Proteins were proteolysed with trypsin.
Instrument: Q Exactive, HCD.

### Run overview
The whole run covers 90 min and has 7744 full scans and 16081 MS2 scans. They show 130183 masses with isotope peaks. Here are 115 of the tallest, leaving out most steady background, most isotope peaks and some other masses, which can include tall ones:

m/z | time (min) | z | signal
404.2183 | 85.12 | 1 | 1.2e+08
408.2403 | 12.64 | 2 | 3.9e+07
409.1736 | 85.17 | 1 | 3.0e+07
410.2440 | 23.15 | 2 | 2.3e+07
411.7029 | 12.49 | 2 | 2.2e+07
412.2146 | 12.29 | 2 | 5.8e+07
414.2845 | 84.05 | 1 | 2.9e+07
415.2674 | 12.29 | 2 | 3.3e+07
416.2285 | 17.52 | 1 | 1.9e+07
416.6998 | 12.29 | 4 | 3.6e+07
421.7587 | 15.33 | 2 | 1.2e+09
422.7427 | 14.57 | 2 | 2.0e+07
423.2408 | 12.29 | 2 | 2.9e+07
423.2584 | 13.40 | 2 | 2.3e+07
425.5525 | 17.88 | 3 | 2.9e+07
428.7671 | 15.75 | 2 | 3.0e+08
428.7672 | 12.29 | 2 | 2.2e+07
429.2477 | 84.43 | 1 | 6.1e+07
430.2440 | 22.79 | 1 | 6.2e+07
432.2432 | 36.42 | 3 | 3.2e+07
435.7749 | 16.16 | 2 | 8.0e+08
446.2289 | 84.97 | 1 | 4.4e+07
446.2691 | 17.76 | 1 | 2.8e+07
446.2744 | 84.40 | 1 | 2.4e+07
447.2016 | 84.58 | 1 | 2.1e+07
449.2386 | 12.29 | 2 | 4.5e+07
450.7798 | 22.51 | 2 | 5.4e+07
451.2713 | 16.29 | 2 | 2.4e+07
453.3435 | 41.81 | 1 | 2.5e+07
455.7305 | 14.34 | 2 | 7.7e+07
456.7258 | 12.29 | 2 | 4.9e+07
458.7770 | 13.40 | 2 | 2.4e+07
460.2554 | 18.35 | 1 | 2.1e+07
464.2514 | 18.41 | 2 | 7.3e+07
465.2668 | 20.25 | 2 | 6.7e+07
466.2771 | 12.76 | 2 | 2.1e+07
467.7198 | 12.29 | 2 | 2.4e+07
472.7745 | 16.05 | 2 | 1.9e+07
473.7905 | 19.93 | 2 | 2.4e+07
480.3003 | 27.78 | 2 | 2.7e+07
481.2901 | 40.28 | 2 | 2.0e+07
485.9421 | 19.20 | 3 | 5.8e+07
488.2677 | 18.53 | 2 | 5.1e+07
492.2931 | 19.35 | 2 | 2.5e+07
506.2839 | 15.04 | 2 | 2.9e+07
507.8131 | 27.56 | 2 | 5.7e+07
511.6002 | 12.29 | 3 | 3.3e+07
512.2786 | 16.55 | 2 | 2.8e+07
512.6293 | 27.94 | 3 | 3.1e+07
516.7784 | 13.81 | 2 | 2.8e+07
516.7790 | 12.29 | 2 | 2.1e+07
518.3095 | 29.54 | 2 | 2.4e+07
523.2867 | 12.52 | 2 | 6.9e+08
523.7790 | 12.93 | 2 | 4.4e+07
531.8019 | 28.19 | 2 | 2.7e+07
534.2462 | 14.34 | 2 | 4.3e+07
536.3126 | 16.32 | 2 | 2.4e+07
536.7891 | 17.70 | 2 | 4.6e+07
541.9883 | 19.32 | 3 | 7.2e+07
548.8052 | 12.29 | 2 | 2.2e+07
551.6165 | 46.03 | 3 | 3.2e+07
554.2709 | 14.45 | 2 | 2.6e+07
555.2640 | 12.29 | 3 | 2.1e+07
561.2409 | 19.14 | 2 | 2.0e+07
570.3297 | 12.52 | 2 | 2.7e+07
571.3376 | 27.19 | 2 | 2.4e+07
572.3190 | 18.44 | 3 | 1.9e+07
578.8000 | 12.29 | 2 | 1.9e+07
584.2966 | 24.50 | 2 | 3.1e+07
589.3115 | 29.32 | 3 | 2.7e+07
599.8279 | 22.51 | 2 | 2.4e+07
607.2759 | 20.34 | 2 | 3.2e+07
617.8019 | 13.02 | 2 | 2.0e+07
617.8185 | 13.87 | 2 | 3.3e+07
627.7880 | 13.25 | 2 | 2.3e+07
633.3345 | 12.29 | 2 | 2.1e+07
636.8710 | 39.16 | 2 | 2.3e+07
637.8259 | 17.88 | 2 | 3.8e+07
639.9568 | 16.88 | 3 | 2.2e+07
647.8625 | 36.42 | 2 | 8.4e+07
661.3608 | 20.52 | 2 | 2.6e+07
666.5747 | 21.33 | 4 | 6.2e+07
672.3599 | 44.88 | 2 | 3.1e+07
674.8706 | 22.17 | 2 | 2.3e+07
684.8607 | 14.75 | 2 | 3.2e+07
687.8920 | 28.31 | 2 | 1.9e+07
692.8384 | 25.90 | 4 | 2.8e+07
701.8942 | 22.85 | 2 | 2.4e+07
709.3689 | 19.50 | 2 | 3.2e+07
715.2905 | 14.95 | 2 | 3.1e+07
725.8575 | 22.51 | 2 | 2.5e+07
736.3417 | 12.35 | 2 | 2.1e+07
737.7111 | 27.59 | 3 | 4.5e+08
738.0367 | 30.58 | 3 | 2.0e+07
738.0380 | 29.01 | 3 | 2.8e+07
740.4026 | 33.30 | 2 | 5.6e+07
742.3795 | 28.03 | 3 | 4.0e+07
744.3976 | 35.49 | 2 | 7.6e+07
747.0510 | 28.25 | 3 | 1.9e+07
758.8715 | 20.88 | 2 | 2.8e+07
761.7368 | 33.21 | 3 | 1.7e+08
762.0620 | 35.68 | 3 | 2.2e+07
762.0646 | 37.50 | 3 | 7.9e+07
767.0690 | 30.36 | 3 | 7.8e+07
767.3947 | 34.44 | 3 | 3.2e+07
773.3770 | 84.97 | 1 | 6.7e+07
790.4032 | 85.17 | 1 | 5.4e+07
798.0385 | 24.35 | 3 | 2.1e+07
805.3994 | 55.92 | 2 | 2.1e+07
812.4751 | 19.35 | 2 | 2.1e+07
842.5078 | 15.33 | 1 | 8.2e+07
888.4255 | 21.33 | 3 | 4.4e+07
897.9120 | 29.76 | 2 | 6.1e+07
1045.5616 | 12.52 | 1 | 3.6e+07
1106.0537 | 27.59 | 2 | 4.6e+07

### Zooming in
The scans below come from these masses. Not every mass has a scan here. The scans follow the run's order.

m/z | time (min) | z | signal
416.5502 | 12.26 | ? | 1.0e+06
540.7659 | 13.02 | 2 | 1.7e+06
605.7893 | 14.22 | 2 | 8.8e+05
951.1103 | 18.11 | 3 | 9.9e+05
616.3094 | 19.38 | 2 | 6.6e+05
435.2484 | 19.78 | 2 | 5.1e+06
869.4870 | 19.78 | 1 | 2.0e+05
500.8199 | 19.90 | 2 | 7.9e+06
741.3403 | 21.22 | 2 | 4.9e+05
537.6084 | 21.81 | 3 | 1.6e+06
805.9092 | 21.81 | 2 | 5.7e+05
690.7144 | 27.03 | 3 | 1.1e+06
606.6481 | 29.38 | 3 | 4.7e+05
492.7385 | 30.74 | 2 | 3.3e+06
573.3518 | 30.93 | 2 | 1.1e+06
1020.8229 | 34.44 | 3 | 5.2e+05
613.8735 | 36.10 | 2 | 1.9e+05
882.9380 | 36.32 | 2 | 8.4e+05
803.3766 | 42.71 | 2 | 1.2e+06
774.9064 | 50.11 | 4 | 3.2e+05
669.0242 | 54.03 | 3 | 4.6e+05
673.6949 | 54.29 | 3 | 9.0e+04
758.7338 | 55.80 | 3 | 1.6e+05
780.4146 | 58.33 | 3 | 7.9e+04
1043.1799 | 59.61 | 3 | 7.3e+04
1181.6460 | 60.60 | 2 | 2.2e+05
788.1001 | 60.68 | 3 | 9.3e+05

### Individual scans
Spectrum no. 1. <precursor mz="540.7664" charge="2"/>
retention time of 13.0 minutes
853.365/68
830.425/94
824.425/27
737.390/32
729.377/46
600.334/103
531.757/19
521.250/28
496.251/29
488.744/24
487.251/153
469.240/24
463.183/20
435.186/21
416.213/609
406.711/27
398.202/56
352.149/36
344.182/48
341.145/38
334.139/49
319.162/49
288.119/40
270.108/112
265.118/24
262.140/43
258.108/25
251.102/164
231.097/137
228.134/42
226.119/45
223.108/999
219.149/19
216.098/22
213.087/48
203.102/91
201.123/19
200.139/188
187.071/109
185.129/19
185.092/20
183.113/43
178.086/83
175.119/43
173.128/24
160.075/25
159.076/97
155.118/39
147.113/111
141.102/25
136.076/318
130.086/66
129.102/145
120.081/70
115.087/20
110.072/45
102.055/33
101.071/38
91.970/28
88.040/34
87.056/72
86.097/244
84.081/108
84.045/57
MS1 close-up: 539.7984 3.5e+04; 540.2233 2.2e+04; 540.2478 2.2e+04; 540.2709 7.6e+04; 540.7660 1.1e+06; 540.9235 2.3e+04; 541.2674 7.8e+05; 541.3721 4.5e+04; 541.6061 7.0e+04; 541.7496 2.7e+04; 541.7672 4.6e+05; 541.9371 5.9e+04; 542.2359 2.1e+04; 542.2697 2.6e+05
Fragment annotation:
m/z 147.113: y1
m/z 262.140: y2
m/z 319.162: y3
m/z 416.213: y4
m/z 487.251: y5
m/z 600.334: y6
m/z 729.377: y7
m/z 830.425: y8
m/z 251.102: b2
m/z 352.149: b3
m/z 129.102: y1-H2O
m/z 130.086: y1-NH3
m/z 398.202: y4-H2O
m/z 469.240: y5-H2O
m/z 406.711: y8-H2O++
m/z 334.139: b3-H2O
m/z 463.183: b4-H2O
m/z 223.108: a2
m/z 531.757: precursor-H2O++
m/z 185.129: internal-LA
m/z 203.102: internal-TE-CO
m/z 213.087: internal-TE-H2O
m/z 226.119: internal-APG
m/z 231.097: internal-TE
m/z 265.118: internal-YT
m/z 270.108: internal-PGD
m/z 341.145: internal-APGD
m/z 344.182: internal-TEL
m/z 84.045: imm(E-H2O)
m/z 84.081: imm(K-NH3)
m/z 86.097: imm(L/I)
m/z 88.040: imm(D)
m/z 102.055: imm(E)
m/z 136.076: imm(Y)
Match: SYTELAPGDK
Conf.: 99%

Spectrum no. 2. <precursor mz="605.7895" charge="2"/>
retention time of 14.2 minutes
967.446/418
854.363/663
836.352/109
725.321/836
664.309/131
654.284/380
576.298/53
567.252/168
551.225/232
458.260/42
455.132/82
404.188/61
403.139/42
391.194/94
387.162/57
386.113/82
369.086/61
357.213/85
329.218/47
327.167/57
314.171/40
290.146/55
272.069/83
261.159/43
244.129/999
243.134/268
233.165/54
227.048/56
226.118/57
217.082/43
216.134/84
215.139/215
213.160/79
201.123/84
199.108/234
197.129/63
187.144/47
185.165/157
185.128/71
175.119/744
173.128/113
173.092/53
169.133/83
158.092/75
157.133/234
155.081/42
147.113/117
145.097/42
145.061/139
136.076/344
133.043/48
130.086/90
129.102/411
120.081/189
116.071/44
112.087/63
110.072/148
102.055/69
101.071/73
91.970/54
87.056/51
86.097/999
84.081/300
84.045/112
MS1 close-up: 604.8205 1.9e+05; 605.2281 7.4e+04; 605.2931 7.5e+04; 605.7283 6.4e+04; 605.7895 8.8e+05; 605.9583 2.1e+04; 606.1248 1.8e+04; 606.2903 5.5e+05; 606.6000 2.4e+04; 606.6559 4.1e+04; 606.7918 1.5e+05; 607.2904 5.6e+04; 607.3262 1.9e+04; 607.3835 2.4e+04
Fragment annotation:
m/z 175.119: y1
m/z 290.146: y2
m/z 404.188: y3
m/z 567.252: y4
m/z 654.284: y5
m/z 725.321: y6
m/z 854.363: y7
m/z 967.446: y8
m/z 145.061: b2
m/z 244.129: b3
m/z 357.213: b4
m/z 158.092: y1-NH3
m/z 387.162: y3-NH3
m/z 836.352: y7-H2O
m/z 226.118: b3-H2O
m/z 216.134: a3
m/z 329.218: a4
m/z 185.165: internal-VL-CO
m/z 213.160: internal-VL
m/z 215.139: internal-LE-CO
m/z 243.134: internal-LE
m/z 314.171: internal-LEA
m/z 84.045: imm(E-H2O)
m/z 86.097: imm(L/I)
m/z 87.056: imm(N)
m/z 102.055: imm(E)
m/z 112.087: imm(R-NH3)
m/z 136.076: imm(Y)
Match: SGVLEASYNDR
Conf.: 99%

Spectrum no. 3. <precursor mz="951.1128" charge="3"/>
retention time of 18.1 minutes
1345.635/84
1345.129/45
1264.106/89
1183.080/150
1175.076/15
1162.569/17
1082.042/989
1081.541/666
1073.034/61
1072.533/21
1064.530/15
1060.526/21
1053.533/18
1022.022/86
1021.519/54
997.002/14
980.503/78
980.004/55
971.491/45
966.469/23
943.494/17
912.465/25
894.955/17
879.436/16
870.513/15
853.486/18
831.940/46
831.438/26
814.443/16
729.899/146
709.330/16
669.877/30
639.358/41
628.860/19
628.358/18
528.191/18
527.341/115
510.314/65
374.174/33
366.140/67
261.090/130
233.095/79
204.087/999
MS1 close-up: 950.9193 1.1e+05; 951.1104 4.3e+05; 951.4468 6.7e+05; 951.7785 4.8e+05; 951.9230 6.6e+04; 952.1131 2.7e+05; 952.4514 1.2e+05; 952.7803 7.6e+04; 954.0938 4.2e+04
Fragment annotation:
m/z 527.341: y4
m/z 870.513: y7
m/z 628.358: y11++
m/z 261.090: b2
m/z 374.174: b3
m/z 510.314: y4-NH3
m/z 639.358: y5-NH3
m/z 853.486: y7-NH3
m/z 233.095: a2
m/z 204.087: ox HexNAc
m/z 366.140: ox HexHexNAc
m/z 528.191: ox Hex2HexNAc
m/z 980.004: Y0++
m/z 1081.541: Y1++
m/z 1183.080: Y2++
m/z 1264.106: Y3++
m/z 1345.129: Y4++
m/z 628.860: y11++ isotope
m/z 980.503: Y0++ isotope
m/z 1082.042: Y1++ isotope
m/z 1345.635: Y4++ isotope
Match: MELSQDN[Glycan:HexNAc2Hex3]GTLTIEPVRR
Conf.: 90%

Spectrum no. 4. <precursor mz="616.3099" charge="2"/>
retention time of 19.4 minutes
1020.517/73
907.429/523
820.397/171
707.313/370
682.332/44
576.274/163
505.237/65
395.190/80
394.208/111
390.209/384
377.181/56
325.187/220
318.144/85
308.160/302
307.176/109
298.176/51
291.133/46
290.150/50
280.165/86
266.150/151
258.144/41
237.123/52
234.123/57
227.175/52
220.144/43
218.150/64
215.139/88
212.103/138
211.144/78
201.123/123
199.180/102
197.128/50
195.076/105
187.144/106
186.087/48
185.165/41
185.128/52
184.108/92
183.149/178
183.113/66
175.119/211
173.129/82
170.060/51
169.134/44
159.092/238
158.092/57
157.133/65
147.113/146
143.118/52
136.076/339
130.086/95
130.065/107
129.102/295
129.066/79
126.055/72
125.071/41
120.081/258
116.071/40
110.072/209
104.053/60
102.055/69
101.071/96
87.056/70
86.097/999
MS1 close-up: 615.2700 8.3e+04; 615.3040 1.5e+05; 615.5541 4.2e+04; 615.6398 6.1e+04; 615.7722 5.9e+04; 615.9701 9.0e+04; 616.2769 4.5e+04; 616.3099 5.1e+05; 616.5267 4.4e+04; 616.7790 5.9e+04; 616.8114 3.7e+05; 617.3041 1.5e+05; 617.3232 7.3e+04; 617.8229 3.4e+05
Fragment annotation:
m/z 175.119: y1
m/z 390.209: y4
m/z 505.237: y5
m/z 576.274: y6
m/z 707.313: y7
m/z 820.397: y8
m/z 907.429: y9
m/z 1020.517: y10
m/z 212.103: b2
m/z 325.187: b3
m/z 158.092: y1-NH3
m/z 195.076: b2-NH3
m/z 307.176: b3-H2O
m/z 308.160: b3-NH3
m/z 394.208: b4-H2O
m/z 395.190: b4-NH3
m/z 87.056: a1
m/z 184.108: a2
m/z 101.071: internal-GA-CO
m/z 129.066: internal-GA
m/z 173.129: internal-IS-CO
m/z 183.113: internal-IS-H2O
m/z 183.149: internal-PI-CO
m/z 201.123: internal-IS
m/z 211.144: internal-PI
m/z 280.165: internal-PIS-H2O
m/z 298.176: internal-PIS
m/z 86.097: imm(L/I)
m/z 104.053: imm(M)
Match: NPISIMADSGAR
Conf.: 99%

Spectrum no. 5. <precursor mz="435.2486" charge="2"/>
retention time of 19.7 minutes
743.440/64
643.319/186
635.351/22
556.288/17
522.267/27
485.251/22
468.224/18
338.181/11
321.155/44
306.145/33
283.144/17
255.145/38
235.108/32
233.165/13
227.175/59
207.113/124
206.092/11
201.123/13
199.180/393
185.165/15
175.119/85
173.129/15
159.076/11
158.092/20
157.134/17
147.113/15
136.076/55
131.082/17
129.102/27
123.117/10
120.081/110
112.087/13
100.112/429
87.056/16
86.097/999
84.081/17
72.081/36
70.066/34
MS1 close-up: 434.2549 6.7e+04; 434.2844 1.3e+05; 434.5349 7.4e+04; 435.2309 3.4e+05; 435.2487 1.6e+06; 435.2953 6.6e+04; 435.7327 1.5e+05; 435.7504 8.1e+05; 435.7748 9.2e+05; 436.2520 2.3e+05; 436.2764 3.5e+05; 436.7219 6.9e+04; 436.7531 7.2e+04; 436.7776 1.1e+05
Fragment annotation:
m/z 175.119: y1
m/z 338.181: y2
m/z 485.251: y3
m/z 556.288: y4
m/z 643.319: y5
m/z 227.175: b2
m/z 158.092: y1-NH3
m/z 321.155: y2-NH3
m/z 468.224: y3-NH3
m/z 199.180: a2
m/z 131.082: internal-SA-CO
m/z 159.076: internal-SA
m/z 173.129: internal-IS-CO
m/z 201.123: internal-IS
m/z 306.145: internal-SAF
m/z 86.097: imm(L/I)
m/z 112.087: imm(R-NH3)
m/z 120.081: imm(F)
m/z 136.076: imm(Y)
Match: LISAFYR
Conf.: 99%

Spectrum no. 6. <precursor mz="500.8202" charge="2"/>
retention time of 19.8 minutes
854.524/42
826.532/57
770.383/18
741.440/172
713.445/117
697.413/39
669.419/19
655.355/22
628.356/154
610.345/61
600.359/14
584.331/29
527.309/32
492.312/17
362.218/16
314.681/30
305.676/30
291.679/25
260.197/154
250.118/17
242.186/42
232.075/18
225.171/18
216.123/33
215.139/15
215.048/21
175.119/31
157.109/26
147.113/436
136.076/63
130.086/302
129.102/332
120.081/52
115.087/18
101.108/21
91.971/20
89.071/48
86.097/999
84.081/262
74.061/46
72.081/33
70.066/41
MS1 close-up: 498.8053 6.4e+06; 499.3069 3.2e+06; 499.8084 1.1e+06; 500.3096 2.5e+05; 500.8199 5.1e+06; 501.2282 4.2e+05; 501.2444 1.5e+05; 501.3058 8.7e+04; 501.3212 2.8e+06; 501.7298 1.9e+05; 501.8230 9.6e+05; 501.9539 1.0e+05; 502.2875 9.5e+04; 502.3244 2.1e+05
Fragment annotation:
m/z 147.113: y1
m/z 260.197: y2
m/z 527.309: b4
m/z 628.356: b5
m/z 314.681: b5++
m/z 741.440: b6
m/z 854.524: b7
m/z 129.102: y1-H2O
m/z 130.086: y1-NH3
m/z 242.186: y2-H2O
m/z 610.345: b5-H2O
m/z 305.676: b5-H2O++
m/z 362.218: b6-H2O++
m/z 600.359: a5
m/z 713.445: a6
m/z 826.532: a7
m/z 215.139: internal-TI
m/z 74.061: imm(T)
m/z 84.081: imm(K-NH3)
m/z 86.097: imm(L/I)
m/z 101.108: imm(K)
Match: RLWATILK
Conf.: 90%

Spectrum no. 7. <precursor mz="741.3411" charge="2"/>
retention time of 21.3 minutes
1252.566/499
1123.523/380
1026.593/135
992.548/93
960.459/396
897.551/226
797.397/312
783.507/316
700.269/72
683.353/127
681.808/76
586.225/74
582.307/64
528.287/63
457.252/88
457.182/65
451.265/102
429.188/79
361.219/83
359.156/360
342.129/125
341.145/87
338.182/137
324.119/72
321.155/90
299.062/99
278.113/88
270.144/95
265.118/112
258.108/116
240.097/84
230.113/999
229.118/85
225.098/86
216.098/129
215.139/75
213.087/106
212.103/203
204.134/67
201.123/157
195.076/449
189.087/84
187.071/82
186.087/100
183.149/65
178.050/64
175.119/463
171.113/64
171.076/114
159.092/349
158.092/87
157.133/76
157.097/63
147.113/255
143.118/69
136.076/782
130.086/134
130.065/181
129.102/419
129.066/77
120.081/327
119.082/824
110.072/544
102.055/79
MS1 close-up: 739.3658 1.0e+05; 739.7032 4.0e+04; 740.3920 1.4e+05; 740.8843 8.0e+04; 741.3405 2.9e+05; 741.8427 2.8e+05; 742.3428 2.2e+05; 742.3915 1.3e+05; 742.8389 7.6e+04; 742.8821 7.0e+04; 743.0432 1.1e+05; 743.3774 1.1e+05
Fragment annotation:
m/z 175.119: y1
m/z 338.182: y2
m/z 451.265: y3
m/z 582.307: y4
m/z 683.353: y5
m/z 797.397: y6
m/z 960.459: y7
m/z 1123.523: y8
m/z 1252.566: y9
m/z 230.113: b2
m/z 359.156: b3
m/z 158.092: y1-NH3
m/z 321.155: y2-NH3
m/z 681.808: y10-H2O++
m/z 212.103: b2-H2O
m/z 213.087: b2-NH3
m/z 341.145: b3-H2O
m/z 342.129: b3-NH3
m/z 216.098: internal-NT
m/z 240.097: internal-QE-H2O
m/z 258.108: internal-QE
m/z 278.113: internal-YN
m/z 102.055: imm(E)
m/z 136.076: imm(Y)
Match: TQEYYNTMLYR
Conf.: 99%

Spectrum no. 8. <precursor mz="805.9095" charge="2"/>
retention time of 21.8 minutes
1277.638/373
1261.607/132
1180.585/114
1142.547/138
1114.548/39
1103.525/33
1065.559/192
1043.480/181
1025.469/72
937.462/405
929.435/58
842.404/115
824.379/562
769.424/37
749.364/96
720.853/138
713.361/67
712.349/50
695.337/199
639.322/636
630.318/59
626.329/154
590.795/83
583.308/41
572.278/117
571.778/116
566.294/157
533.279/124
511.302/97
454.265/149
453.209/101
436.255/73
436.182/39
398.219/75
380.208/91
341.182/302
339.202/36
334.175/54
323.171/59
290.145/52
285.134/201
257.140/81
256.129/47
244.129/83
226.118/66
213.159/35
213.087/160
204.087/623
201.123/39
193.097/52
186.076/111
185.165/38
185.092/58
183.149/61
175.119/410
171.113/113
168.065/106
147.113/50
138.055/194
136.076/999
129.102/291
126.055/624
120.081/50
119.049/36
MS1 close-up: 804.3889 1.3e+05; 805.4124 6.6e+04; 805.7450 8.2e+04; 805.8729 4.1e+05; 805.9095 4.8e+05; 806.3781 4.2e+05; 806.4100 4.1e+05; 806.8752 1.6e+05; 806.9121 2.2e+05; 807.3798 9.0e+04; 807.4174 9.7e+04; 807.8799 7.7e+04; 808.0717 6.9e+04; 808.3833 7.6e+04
Fragment annotation:
m/z 175.119: y1
m/z 290.145: y2
m/z 453.209: y3
m/z 566.294: y4
m/z 695.337: y5
m/z 824.379: y6
m/z 937.462: y7
m/z 1065.559: y8
m/z 533.279: y8++
m/z 1180.585: y9
m/z 590.795: y9++
m/z 1277.638: y10
m/z 639.322: y10++
m/z 720.853: y11++
m/z 749.364: y12++
m/z 171.113: b2
m/z 334.175: b3
m/z 436.182: y3-NH3
m/z 630.318: y10-H2O++
m/z 769.424: b7-H2O
m/z 185.092: internal-PD-CO
m/z 213.087: internal-PD
m/z 244.129: internal-DK
m/z 341.182: internal-PDK
m/z 454.265: internal-PDKI
m/z 583.308: internal-PDKIE
m/z 712.349: internal-PDKIEE
m/z 136.076: imm(Y)
Match: IGYPDKIEEIYDR
Conf.: 99%

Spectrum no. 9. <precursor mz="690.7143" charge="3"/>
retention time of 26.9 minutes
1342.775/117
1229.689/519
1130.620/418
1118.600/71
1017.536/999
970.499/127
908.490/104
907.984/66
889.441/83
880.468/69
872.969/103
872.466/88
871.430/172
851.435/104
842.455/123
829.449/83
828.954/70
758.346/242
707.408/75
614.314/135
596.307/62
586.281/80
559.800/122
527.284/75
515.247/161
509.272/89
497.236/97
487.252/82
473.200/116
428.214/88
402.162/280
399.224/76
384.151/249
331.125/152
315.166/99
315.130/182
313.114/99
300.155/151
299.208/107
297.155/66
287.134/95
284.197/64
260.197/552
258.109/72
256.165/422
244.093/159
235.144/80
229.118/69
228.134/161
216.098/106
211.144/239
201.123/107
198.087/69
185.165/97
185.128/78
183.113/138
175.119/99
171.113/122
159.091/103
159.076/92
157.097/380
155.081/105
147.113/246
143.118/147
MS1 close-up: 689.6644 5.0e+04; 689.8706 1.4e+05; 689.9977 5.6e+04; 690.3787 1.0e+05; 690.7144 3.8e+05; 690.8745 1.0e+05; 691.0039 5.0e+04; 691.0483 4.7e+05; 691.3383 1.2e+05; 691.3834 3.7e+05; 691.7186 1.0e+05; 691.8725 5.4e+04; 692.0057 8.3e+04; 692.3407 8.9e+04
Fragment annotation: nothing assigned
Match: unassigned

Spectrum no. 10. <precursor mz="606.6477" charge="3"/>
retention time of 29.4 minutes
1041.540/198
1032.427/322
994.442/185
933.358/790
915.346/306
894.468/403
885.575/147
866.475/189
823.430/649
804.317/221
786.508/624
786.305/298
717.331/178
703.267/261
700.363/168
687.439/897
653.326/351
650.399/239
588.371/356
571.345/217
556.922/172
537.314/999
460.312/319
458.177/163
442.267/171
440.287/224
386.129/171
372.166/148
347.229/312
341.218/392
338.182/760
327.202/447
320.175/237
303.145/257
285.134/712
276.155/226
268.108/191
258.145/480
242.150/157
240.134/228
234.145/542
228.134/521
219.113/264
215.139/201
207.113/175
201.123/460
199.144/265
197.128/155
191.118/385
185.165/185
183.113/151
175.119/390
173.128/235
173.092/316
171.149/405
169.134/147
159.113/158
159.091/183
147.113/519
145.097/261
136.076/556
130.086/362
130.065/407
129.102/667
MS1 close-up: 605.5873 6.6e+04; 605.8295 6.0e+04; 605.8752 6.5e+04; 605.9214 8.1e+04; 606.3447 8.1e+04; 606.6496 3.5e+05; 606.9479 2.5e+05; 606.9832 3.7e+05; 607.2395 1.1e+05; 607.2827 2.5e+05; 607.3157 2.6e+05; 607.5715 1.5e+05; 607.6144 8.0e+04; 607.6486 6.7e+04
Fragment annotation:
m/z 147.113: y1
m/z 234.145: y2
m/z 347.229: y3
m/z 460.312: y4
m/z 588.371: y5
m/z 687.439: y6
m/z 786.508: y7
m/z 885.575: y8
m/z 285.134: b2
m/z 372.166: b3
m/z 703.267: b6
m/z 804.317: b7
m/z 933.358: b8
m/z 1032.427: b9
m/z 129.102: y1-H2O
m/z 130.086: y1-NH3
m/z 571.345: y5-NH3
m/z 786.305: b7-H2O
m/z 915.346: b8-H2O
m/z 458.177: b8-H2O++
m/z 327.202: internal-VVQ
m/z 341.218: internal-VQL
m/z 440.287: internal-VVQL
m/z 442.267: internal-QLIS
Match: FHSDTDTEVVVQLISK
Conf.: 99%

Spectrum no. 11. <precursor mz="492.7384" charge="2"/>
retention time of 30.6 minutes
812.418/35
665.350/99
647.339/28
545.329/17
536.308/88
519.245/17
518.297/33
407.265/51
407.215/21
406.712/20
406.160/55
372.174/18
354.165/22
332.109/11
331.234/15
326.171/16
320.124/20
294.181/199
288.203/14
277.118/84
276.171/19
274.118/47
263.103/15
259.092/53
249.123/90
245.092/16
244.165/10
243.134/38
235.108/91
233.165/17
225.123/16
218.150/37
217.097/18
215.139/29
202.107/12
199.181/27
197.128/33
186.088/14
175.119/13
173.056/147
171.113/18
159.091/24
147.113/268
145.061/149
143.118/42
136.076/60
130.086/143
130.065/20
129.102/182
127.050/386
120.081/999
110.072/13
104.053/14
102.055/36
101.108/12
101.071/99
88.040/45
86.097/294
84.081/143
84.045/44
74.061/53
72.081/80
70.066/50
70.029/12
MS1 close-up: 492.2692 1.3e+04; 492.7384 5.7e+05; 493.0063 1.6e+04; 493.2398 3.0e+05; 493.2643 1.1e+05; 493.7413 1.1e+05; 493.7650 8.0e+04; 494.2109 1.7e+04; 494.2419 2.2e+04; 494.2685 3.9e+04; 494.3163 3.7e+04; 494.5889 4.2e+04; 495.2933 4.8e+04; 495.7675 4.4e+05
Fragment annotation:
m/z 147.113: y1
m/z 294.181: y2
m/z 407.265: y3
m/z 536.308: y4
m/z 665.350: y5
m/z 812.418: y6
m/z 406.712: y6++
m/z 173.056: b2
m/z 320.124: b3
m/z 129.102: y1-H2O
m/z 130.086: y1-NH3
m/z 276.171: y2-H2O
m/z 518.297: y4-H2O
m/z 647.339: y5-H2O
m/z 145.061: a2
m/z 215.139: internal-EL-CO
m/z 225.123: internal-EL-H2O
m/z 235.108: internal-DF-CO
m/z 243.134: internal-EL
m/z 249.123: internal-FE-CO
m/z 259.092: internal-EE
m/z 263.103: internal-DF
m/z 277.118: internal-FE
m/z 354.165: internal-EEL-H2O
m/z 372.174: internal-EEL
m/z 406.160: internal-FEE
m/z 519.245: internal-FEEL
m/z 84.045: imm(E-H2O)
m/z 84.081: imm(K-NH3)
m/z 86.097: imm(L/I)
m/z 88.040: imm(D)
m/z 101.108: imm(K)
m/z 102.055: imm(E)
m/z 120.081: imm(F)
Match: GDFEELFK
Conf.: 99%

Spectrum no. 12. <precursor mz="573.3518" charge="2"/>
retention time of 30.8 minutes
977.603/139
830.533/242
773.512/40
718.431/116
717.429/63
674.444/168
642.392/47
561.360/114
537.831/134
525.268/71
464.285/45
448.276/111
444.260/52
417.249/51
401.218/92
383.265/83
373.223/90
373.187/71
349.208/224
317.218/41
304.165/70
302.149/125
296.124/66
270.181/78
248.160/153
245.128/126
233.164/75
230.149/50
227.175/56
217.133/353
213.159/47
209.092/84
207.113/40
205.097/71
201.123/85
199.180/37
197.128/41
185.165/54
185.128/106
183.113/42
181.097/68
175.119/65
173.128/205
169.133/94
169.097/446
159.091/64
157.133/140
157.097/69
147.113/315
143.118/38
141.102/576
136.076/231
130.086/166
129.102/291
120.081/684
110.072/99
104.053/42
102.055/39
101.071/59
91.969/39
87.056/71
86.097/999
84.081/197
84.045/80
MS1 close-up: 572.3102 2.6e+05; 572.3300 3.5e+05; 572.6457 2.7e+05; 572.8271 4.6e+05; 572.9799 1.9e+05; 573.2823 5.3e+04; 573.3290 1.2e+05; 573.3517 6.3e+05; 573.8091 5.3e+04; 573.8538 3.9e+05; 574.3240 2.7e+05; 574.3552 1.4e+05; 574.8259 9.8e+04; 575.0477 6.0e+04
Fragment annotation:
m/z 147.113: y1
m/z 248.160: y2
m/z 349.208: y3
m/z 448.276: y4
m/z 561.360: y5
m/z 674.444: y6
m/z 773.512: y7
m/z 830.533: y8
m/z 977.603: y9
m/z 537.831: y10++
m/z 169.097: b2
m/z 373.187: b4
m/z 129.102: y1-H2O
m/z 130.086: y1-NH3
m/z 230.149: y2-H2O
m/z 141.102: a2
m/z 157.097: internal-GV
m/z 173.128: internal-VT-CO
m/z 183.113: internal-VT-H2O
m/z 185.165: internal-VI-CO
m/z 199.180: internal-IL-CO
m/z 201.123: internal-VT
m/z 205.097: internal-FG
m/z 213.159: internal-VI
m/z 217.133: internal-PF-CO
m/z 227.175: internal-IL
m/z 245.128: internal-PF
m/z 270.181: internal-GVI
m/z 302.149: internal-PFG
m/z 304.165: internal-FGV
m/z 383.265: internal-GVIL
m/z 401.218: internal-PFGV
m/z 417.249: internal-FGVI
m/z 84.081: imm(K-NH3)
m/z 86.097: imm(L/I)
m/z 120.081: imm(F)
Match: APFGVILVTTK
Conf.: 99%

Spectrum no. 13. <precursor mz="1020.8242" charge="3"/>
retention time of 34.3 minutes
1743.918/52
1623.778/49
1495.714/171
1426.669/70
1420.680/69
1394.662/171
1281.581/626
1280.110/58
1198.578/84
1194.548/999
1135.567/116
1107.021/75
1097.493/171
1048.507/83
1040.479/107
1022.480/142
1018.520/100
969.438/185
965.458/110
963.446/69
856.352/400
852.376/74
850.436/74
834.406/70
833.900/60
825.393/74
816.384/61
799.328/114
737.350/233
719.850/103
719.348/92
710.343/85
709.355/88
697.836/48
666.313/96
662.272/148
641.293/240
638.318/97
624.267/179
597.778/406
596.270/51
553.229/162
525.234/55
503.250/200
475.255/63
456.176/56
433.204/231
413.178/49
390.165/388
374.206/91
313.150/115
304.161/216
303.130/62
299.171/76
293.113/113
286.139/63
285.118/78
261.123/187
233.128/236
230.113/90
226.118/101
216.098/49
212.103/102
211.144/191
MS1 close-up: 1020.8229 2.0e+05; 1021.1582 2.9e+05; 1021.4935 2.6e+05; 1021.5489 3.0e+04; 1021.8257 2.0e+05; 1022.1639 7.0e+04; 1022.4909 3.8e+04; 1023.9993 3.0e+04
Fragment annotation:
m/z 304.161: y2
m/z 433.204: y3
m/z 662.272: y5
m/z 799.328: y6
m/z 856.352: y7
m/z 969.438: y8
m/z 1040.479: y9
m/z 1097.493: y10
m/z 1194.548: y11
m/z 597.778: y11++
m/z 1281.581: y12
m/z 641.293: y12++
m/z 1394.662: y13
m/z 697.836: y13++
m/z 1495.714: y14
m/z 1623.778: y15
m/z 963.446: y18++
m/z 1048.507: y20++
m/z 211.144: b2
m/z 374.206: b3
m/z 503.250: b4
m/z 666.313: b5
m/z 737.350: b6
m/z 850.436: b7
m/z 965.458: b8
m/z 1022.480: b9
m/z 1135.567: b10
m/z 475.255: a4
m/z 638.318: a5
m/z 709.355: a6
m/z 212.103: internal-TQ-H2O
m/z 216.098: internal-NT
m/z 226.118: internal-PGA
m/z 230.113: internal-TQ
m/z 233.128: internal-PY-CO
m/z 261.123: internal-PY
m/z 285.118: internal-SNT-H2O
m/z 286.139: internal-LDG
m/z 293.113: internal-YE
m/z 299.171: internal-GALG
m/z 303.130: internal-SNT
m/z 313.150: internal-SPGA
m/z 390.165: internal-PYE
m/z 456.176: internal-YEY
m/z 553.229: internal-PYEY
m/z 624.267: internal-PYEYA
Match: LPYEYALDGISNTQTISPGALGHNDEER
Conf.: 98%

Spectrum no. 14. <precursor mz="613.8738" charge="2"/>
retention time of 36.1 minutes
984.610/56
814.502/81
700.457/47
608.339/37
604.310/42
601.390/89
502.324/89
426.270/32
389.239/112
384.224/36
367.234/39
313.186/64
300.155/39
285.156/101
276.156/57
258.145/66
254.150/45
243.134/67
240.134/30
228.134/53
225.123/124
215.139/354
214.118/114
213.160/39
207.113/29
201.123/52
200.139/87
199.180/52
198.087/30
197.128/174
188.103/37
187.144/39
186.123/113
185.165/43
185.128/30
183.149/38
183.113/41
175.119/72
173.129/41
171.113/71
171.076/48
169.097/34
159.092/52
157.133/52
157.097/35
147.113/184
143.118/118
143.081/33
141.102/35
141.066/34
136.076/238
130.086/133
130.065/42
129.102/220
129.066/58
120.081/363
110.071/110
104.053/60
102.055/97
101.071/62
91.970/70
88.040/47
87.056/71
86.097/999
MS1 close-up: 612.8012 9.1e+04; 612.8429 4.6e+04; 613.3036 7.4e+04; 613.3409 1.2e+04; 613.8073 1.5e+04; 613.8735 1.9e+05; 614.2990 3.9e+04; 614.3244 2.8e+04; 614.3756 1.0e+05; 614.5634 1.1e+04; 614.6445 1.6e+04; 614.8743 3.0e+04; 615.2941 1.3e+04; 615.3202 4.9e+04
Fragment annotation:
m/z 147.113: y1
m/z 276.156: y2
m/z 389.239: y3
m/z 502.324: y4
m/z 601.390: y5
m/z 700.457: y6
m/z 814.502: y7
m/z 984.610: y9
m/z 243.134: b2
m/z 300.155: b3
m/z 129.102: y1-H2O
m/z 130.086: y1-NH3
m/z 258.145: y2-H2O
m/z 225.123: b2-H2O
m/z 608.339: b6-H2O
m/z 102.055: a1
m/z 215.139: a2
m/z 143.118: internal-LG-CO
m/z 171.113: internal-LG
m/z 185.165: internal-VI-CO
m/z 186.123: internal-NV-CO
m/z 200.139: internal-LN-CO
m/z 213.160: internal-VI
m/z 214.118: internal-NV
m/z 228.134: internal-LN
m/z 285.156: internal-GLN
m/z 313.186: internal-NVV
m/z 384.224: internal-GLNV
m/z 426.270: internal-LNVV
m/z 86.097: imm(L/I)
m/z 87.056: imm(N)
Match: ELGLNVVILEK
Conf.: 99%

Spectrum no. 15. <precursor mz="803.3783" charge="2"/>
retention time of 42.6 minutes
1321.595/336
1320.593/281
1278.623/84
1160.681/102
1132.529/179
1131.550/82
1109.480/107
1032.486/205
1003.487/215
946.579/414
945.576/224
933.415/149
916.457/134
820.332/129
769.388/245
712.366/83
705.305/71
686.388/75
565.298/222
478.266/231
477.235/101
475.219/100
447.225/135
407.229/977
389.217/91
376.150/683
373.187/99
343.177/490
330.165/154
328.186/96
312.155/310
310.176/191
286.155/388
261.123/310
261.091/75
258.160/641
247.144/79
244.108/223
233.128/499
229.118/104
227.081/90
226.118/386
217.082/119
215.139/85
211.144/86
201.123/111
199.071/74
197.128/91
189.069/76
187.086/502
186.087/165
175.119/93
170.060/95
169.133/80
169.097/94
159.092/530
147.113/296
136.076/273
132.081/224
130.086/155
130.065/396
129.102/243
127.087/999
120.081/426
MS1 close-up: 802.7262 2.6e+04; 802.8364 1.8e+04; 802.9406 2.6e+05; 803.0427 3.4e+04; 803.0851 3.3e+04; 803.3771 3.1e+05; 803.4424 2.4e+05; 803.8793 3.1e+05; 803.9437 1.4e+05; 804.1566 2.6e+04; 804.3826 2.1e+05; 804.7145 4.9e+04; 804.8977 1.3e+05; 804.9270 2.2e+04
Fragment annotation:
m/z 147.113: y1
m/z 310.176: y2
m/z 407.229: y3
m/z 478.266: y4
m/z 565.298: y5
m/z 712.366: y6
m/z 769.388: y7
m/z 916.457: y8
m/z 1003.487: y9
m/z 1132.529: y10
m/z 1320.593: y12
m/z 286.155: b2
m/z 343.177: b3
m/z 129.102: y1-H2O
m/z 130.086: y1-NH3
m/z 389.217: y3-H2O
m/z 258.160: a2
m/z 120.081: imm(F)
m/z 136.076: imm(Y)
m/z 159.092: imm(W)
m/z 1321.595: y12 isotope
Match: VWGMESFGFSAPYK
Conf.: 98%

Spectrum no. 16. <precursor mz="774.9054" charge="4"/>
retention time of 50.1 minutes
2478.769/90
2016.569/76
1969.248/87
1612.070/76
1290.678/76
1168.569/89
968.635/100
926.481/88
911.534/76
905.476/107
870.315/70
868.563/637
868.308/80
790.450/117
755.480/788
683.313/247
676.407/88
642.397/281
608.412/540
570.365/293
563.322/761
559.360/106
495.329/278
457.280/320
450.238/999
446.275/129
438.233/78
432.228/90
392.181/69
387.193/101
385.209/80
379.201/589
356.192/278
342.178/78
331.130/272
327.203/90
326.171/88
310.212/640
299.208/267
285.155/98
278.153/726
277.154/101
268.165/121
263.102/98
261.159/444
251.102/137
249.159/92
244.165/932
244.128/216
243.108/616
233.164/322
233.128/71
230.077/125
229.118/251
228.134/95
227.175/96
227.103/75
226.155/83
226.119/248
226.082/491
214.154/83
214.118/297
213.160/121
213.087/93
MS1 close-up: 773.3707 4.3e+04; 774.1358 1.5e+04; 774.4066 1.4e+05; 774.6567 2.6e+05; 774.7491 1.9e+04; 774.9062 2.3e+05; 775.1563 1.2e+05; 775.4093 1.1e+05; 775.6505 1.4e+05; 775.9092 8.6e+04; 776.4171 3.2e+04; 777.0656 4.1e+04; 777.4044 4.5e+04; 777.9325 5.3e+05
Fragment annotation:
m/z 278.153: y2
m/z 379.201: y3
m/z 450.238: y4
m/z 563.322: y5
m/z 676.407: y6
m/z 790.450: y7
m/z 905.476: y8
m/z 299.208: b3
m/z 495.329: b5
m/z 608.412: b6
m/z 755.480: b7
m/z 868.563: b8
m/z 432.228: y4-H2O
m/z 310.212: internal-PVI
m/z 327.203: internal-LVN
m/z 342.178: internal-VNQ
m/z 356.192: internal-NQL
m/z 457.280: internal-PVIF
m/z 570.365: internal-PVIFL
Match: LGKPVIFLVNQLDSDKC[Carbamidomethyl]DFDNIIATMK at M+2
Conf.: 60%
Next best: LGKPVIFLVN[Deamidated]QLDSDKC[Carbamidomethyl]DFDNIIATMK at M+1, 25%; LGKPVIFLVNQ[Deamidated]LDSDKC[Carbamidomethyl]DFDNIIATMK at M+1, 5%

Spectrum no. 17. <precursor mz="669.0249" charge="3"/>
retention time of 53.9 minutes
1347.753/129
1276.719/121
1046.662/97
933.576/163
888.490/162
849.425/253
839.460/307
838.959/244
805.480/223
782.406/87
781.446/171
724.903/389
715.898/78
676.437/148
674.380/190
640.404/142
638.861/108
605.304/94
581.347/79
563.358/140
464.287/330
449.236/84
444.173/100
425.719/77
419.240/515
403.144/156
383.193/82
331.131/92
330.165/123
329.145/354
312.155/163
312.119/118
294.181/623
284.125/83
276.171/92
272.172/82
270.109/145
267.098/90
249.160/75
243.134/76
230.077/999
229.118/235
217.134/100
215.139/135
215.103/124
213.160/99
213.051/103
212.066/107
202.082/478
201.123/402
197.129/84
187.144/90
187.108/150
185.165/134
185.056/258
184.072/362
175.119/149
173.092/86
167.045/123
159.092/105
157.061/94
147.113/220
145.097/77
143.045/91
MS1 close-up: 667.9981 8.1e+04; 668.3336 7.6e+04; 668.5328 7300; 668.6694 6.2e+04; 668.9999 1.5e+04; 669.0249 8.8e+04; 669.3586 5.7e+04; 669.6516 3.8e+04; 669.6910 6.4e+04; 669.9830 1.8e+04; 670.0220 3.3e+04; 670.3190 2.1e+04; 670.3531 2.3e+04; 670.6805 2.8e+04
Fragment annotation:
m/z 147.113: y1
m/z 294.181: y2
m/z 464.287: y4
m/z 563.358: y5
m/z 676.437: y6
m/z 805.480: y7
m/z 933.576: y8
m/z 1046.662: y9
m/z 581.347: y10++
m/z 1276.719: y11
m/z 638.861: y11++
m/z 1347.753: y12
m/z 674.380: y12++
m/z 724.903: y13++
m/z 781.446: y14++
m/z 838.959: y15++
m/z 888.490: y16++
m/z 230.077: b2
m/z 329.145: b3
m/z 444.173: b4
m/z 276.171: y2-H2O
m/z 715.898: y13-H2O++
m/z 212.066: b2-H2O
m/z 213.051: b2-NH3
m/z 312.119: b3-NH3
m/z 202.082: a2
m/z 145.097: internal-TA-CO
m/z 173.092: internal-TA
m/z 185.165: internal-LV-CO
m/z 187.108: internal-DV-CO
m/z 187.144: internal-LT-CO
m/z 197.129: internal-LT-H2O
m/z 201.123: internal-DL-CO
m/z 213.160: internal-LV
m/z 215.103: internal-DV
m/z 215.139: internal-LT
m/z 229.118: internal-DL
m/z 243.134: internal-EL
m/z 312.155: internal-DLT-H2O
m/z 330.165: internal-DLT
m/z 403.144: internal-TADD
m/z 839.460: y15++ isotope
Match: NDVDLTADDLKELVGIFK
Conf.: 99%

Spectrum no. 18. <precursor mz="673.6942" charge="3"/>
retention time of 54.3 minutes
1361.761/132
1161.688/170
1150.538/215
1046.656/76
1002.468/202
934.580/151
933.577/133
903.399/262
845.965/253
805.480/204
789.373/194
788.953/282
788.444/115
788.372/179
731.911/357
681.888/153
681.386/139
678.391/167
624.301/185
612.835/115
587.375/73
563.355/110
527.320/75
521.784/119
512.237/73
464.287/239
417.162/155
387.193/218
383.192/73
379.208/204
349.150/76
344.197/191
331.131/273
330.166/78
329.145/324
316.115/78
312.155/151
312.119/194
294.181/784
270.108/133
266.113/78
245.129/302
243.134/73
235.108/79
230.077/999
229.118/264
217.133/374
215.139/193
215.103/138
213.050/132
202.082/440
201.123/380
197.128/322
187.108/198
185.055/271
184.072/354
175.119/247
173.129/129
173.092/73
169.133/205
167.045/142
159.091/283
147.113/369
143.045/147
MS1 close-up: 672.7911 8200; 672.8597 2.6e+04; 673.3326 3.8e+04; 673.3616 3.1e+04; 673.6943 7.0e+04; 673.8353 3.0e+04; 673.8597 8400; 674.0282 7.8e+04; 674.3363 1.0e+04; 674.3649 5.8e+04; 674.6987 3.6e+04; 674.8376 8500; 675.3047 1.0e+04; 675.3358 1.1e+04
Fragment annotation: nothing assigned
Match: unknown

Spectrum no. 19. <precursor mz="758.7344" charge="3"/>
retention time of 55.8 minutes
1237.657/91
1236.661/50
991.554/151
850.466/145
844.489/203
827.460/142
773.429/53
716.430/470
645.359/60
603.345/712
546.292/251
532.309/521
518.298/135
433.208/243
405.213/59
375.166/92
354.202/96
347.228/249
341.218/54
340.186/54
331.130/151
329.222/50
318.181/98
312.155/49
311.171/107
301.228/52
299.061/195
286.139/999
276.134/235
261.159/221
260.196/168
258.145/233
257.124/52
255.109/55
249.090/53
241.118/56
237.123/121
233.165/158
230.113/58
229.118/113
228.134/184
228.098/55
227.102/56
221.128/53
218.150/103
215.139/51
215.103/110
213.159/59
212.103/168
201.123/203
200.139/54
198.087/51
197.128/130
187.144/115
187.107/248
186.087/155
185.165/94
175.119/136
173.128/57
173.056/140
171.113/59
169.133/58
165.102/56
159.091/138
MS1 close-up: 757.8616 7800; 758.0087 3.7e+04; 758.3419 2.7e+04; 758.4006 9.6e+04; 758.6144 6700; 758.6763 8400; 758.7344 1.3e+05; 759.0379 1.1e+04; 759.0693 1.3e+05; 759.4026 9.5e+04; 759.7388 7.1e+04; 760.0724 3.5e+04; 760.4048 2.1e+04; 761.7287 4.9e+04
Fragment annotation:
m/z 260.196: y2
m/z 347.228: y3
m/z 532.309: y5
m/z 603.345: y6
m/z 716.430: y7
m/z 844.489: y8
m/z 991.554: y9
m/z 1236.661: y12
m/z 173.056: b2
m/z 286.139: b3
m/z 433.208: b4
m/z 546.292: b5
m/z 645.359: b6
m/z 329.222: y3-H2O
m/z 827.460: y8-NH3
m/z 258.145: a3
m/z 405.213: a4
m/z 518.298: a5
m/z 171.113: internal-GL
m/z 173.128: internal-SL-CO
m/z 185.165: internal-LV-CO
m/z 186.087: internal-GQ
m/z 200.139: internal-VQ-CO
m/z 201.123: internal-SL
m/z 212.103: internal-QT-H2O
m/z 213.159: internal-LV
m/z 228.134: internal-VQ
m/z 230.113: internal-QT
m/z 233.165: internal-LF-CO
m/z 257.124: internal-AGQ
m/z 261.159: internal-LF
m/z 276.134: internal-FQ
m/z 318.181: internal-GLF
m/z 341.218: internal-LVQ
m/z 1237.657: y12 isotope
Match: DGLFLVQTYSGTFQLAGQSLK at M+1
Conf.: 99%

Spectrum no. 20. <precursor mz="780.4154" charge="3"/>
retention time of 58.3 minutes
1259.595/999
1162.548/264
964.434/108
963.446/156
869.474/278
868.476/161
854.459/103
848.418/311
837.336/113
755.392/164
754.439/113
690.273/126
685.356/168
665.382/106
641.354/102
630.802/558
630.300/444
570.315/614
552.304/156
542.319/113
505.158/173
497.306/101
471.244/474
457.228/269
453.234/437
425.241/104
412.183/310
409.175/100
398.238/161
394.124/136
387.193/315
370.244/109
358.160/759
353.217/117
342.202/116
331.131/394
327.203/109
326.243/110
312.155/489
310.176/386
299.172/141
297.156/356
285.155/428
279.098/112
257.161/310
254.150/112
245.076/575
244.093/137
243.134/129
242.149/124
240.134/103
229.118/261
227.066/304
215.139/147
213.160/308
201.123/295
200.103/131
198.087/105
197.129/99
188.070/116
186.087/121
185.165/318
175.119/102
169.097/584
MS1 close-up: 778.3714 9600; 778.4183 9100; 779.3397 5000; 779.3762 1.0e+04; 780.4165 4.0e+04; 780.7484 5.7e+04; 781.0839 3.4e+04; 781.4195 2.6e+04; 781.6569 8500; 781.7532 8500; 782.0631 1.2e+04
Fragment annotation: nothing assigned
Match: none found

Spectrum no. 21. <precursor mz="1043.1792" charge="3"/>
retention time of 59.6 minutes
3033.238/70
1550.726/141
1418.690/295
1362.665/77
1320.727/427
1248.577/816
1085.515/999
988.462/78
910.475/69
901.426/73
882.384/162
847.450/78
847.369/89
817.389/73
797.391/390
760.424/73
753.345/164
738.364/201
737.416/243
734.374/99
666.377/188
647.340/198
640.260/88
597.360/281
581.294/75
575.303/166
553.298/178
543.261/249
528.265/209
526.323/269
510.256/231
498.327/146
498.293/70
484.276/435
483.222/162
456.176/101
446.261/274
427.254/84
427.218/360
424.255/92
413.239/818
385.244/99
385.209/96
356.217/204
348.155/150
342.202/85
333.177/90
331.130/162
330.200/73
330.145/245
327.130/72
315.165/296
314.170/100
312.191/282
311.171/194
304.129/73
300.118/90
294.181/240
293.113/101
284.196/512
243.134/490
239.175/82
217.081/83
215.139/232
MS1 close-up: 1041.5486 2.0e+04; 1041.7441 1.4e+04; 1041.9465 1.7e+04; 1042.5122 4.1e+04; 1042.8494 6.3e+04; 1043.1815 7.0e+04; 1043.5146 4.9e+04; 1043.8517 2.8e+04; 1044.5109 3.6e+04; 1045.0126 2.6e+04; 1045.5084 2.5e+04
Fragment annotation:
m/z 333.177: y3
m/z 446.261: y4
m/z 575.303: y5
m/z 738.364: y6
m/z 901.426: y7
m/z 988.462: y8
m/z 1085.515: y9
m/z 543.261: y9++
m/z 1248.577: y10
m/z 1418.690: y12
m/z 284.196: b3
m/z 413.239: b4
m/z 526.323: b5
m/z 597.360: b6
m/z 760.424: b7
m/z 847.450: b8
m/z 315.165: y3-H2O
m/z 385.244: a4
m/z 498.327: a5
m/z 215.139: internal-LT
m/z 217.081: internal-TD
m/z 243.134: internal-IE
m/z 293.113: internal-YE
m/z 294.181: internal-PLT-H2O
m/z 312.191: internal-PLT
m/z 314.170: internal-EIA
m/z 330.145: internal-YPS-H2O
m/z 342.202: internal-VIE
m/z 348.155: internal-YPS
m/z 356.217: internal-IEI
m/z 427.218: internal-PLTD
m/z 427.254: internal-IEIA
m/z 456.176: internal-YYE
m/z 528.265: internal-PLTDT
m/z 640.260: internal-PSYYE
m/z 753.345: internal-PSYYEL
Match: AVIEIAYSAPLTDTMMGIYPSYYELEGK at M+2
Conf.: 99%

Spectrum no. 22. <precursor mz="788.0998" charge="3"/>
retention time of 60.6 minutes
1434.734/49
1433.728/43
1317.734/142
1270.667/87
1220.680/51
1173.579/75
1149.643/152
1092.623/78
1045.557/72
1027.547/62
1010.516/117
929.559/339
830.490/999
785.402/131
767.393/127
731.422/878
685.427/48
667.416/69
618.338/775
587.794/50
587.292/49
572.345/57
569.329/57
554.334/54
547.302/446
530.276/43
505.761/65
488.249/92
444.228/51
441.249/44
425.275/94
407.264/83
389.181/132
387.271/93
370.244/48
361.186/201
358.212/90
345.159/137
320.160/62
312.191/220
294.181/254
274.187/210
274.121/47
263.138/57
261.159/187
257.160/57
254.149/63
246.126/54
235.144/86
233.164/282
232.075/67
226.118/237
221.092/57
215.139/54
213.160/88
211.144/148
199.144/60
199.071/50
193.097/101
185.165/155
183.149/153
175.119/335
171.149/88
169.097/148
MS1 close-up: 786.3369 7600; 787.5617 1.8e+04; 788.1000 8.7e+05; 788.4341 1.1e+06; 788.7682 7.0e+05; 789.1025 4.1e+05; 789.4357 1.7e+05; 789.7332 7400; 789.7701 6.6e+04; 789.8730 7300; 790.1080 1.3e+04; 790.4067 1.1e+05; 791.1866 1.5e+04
Fragment annotation:
m/z 175.119: y1
m/z 274.187: y2
m/z 387.271: y3
m/z 547.302: y4
m/z 618.338: y5
m/z 731.422: y6
m/z 830.490: y7
m/z 929.559: y8
m/z 1092.623: y9
m/z 1149.643: y10
m/z 1220.680: y11
m/z 1317.734: y12
m/z 261.159: b2
m/z 358.212: b3
m/z 572.345: b5
m/z 685.427: b6
m/z 1045.557: b10
m/z 1270.667: b13
m/z 1433.728: b14
m/z 257.160: y2-NH3
m/z 370.244: y3-NH3
m/z 530.276: y4-NH3
m/z 554.334: b5-H2O
m/z 667.416: b6-H2O
m/z 1027.547: b10-H2O
m/z 233.164: a2
m/z 169.097: internal-PA
m/z 171.149: internal-VV-CO
m/z 183.149: internal-PL-CO
m/z 185.165: internal-VI-CO
m/z 193.097: internal-GY-CO
m/z 199.144: internal-VV
m/z 211.144: internal-PL
m/z 213.160: internal-VI
m/z 215.139: internal-LT
m/z 221.092: internal-GY
m/z 226.118: internal-PAG
m/z 232.075: internal-AC[Carbamidomethyl]
m/z 235.144: internal-YV-CO
m/z 246.126: internal-C[Carbamidomethyl]L-CO
m/z 263.138: internal-YV
m/z 274.121: internal-C[Carbamidomethyl]L
m/z 294.181: internal-PLT-H2O
m/z 312.191: internal-PLT
m/z 320.160: internal-GYV
m/z 345.159: internal-IAC[Carbamidomethyl]
m/z 389.181: internal-PAGY
m/z 425.275: internal-PLTL
m/z 444.228: internal-VIAC[Carbamidomethyl]
m/z 488.249: internal-PAGYV
m/z 569.329: internal-PLTLGS
m/z 1434.734: b14 isotope
Match: IFPLTLGSSEPAGYVVIAC[Carbamidomethyl]LVR
Conf.: 99%

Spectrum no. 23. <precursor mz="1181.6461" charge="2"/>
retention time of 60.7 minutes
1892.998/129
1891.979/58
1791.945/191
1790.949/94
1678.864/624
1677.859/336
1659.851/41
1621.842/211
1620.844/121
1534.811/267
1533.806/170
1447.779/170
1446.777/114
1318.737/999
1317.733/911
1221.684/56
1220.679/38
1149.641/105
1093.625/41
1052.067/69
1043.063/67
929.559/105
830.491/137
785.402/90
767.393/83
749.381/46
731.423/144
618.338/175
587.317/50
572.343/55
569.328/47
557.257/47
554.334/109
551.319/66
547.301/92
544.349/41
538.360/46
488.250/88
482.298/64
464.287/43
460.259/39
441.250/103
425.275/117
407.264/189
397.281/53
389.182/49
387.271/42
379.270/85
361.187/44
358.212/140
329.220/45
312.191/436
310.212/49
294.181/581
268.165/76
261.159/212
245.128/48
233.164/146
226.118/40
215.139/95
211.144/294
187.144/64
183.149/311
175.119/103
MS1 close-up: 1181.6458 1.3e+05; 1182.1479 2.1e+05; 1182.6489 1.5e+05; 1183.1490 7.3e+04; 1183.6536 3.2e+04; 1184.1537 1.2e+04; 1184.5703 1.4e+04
Same neutral mass as scan 22, in a different charge state and at about the same time. Shared peaks include scan 22's y4, y5, y6, y7, y8, y10, y11 and y12.
Fragment annotation:
m/z 175.119: y1
m/z 387.271: y3
m/z 547.301: y4
m/z 618.338: y5
m/z 731.423: y6
m/z 830.491: y7
m/z 929.559: y8
m/z 1149.641: y10
m/z 1220.679: y11
m/z 1317.733: y12
m/z 1446.777: y13
m/z 1533.806: y14
m/z 1620.844: y15
m/z 1677.859: y16
m/z 1790.949: y17
m/z 1891.979: y18
m/z 261.159: b2
m/z 358.212: b3
m/z 572.343: b5
m/z 1659.851: y16-H2O
m/z 1043.063: y20-NH3++
m/z 554.334: b5-H2O
m/z 233.164: a2
m/z 544.349: a5
m/z 226.118: internal-PAG
m/z 294.181: internal-PLT-H2O
m/z 312.191: internal-PLT
m/z 389.182: internal-PAGY
m/z 425.275: internal-PLTL
m/z 482.298: internal-PLTLG
m/z 488.250: internal-PAGYV
m/z 569.328: internal-PLTLGS
m/z 587.317: internal-PAGYVV
m/z 1221.684: y11 isotope
m/z 1318.737: y12 isotope
m/z 1447.779: y13 isotope
m/z 1534.811: y14 isotope
m/z 1621.842: y15 isotope
m/z 1678.864: y16 isotope
m/z 1791.945: y17 isotope
m/z 1892.998: y18 isotope
Match: IFPLTLGSSEPAGYVVIAC[Carbamidomethyl]LVR
Conf.: 99%

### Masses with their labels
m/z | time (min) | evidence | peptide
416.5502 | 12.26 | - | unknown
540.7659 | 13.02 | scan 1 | SYTELAPGDK
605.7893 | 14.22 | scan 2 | SGVLEASYNDR
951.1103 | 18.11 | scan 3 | MELSQDN[Glycan:HexNAc2Hex3]GTLTIEPVRR
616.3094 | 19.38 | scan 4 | NPISIMADSGAR
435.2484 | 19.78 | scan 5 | LISAFYR
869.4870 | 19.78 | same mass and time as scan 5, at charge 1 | LISAFYR
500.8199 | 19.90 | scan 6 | RLWATILK
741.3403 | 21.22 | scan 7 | TQEYYNTMLYR
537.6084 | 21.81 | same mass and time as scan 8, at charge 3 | IGYPDKIEEIYDR
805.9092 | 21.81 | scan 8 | IGYPDKIEEIYDR
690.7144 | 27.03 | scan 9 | unknown
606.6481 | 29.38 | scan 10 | FHSDTDTEVVVQLISK
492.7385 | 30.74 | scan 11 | GDFEELFK
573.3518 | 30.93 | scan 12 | APFGVILVTTK
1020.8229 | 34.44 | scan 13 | LPYEYALDGISNTQTISPGALGHNDEER
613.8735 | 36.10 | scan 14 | ELGLNVVILEK
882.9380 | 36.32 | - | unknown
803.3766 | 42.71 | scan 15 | VWGMESFGFSAPYK
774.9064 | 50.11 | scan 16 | LGKPVIFLVNQLDSDKC[Carbamidomethyl]DFDNIIATMK at M+2 (uncertain)
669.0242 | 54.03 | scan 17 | NDVDLTADDLKELVGIFK
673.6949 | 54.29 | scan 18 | unknown
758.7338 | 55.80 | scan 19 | DGLFLVQTYSGTFQLAGQSLK at M+1
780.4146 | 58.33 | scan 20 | unknown
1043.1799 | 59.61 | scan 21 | AVIEIAYSAPLTDTMMGIYPSYYELEGK at M+2
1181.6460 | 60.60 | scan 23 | IFPLTLGSSEPAGYVVIAC[Carbamidomethyl]LVR
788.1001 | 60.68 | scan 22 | IFPLTLGSSEPAGYVVIAC[Carbamidomethyl]LVR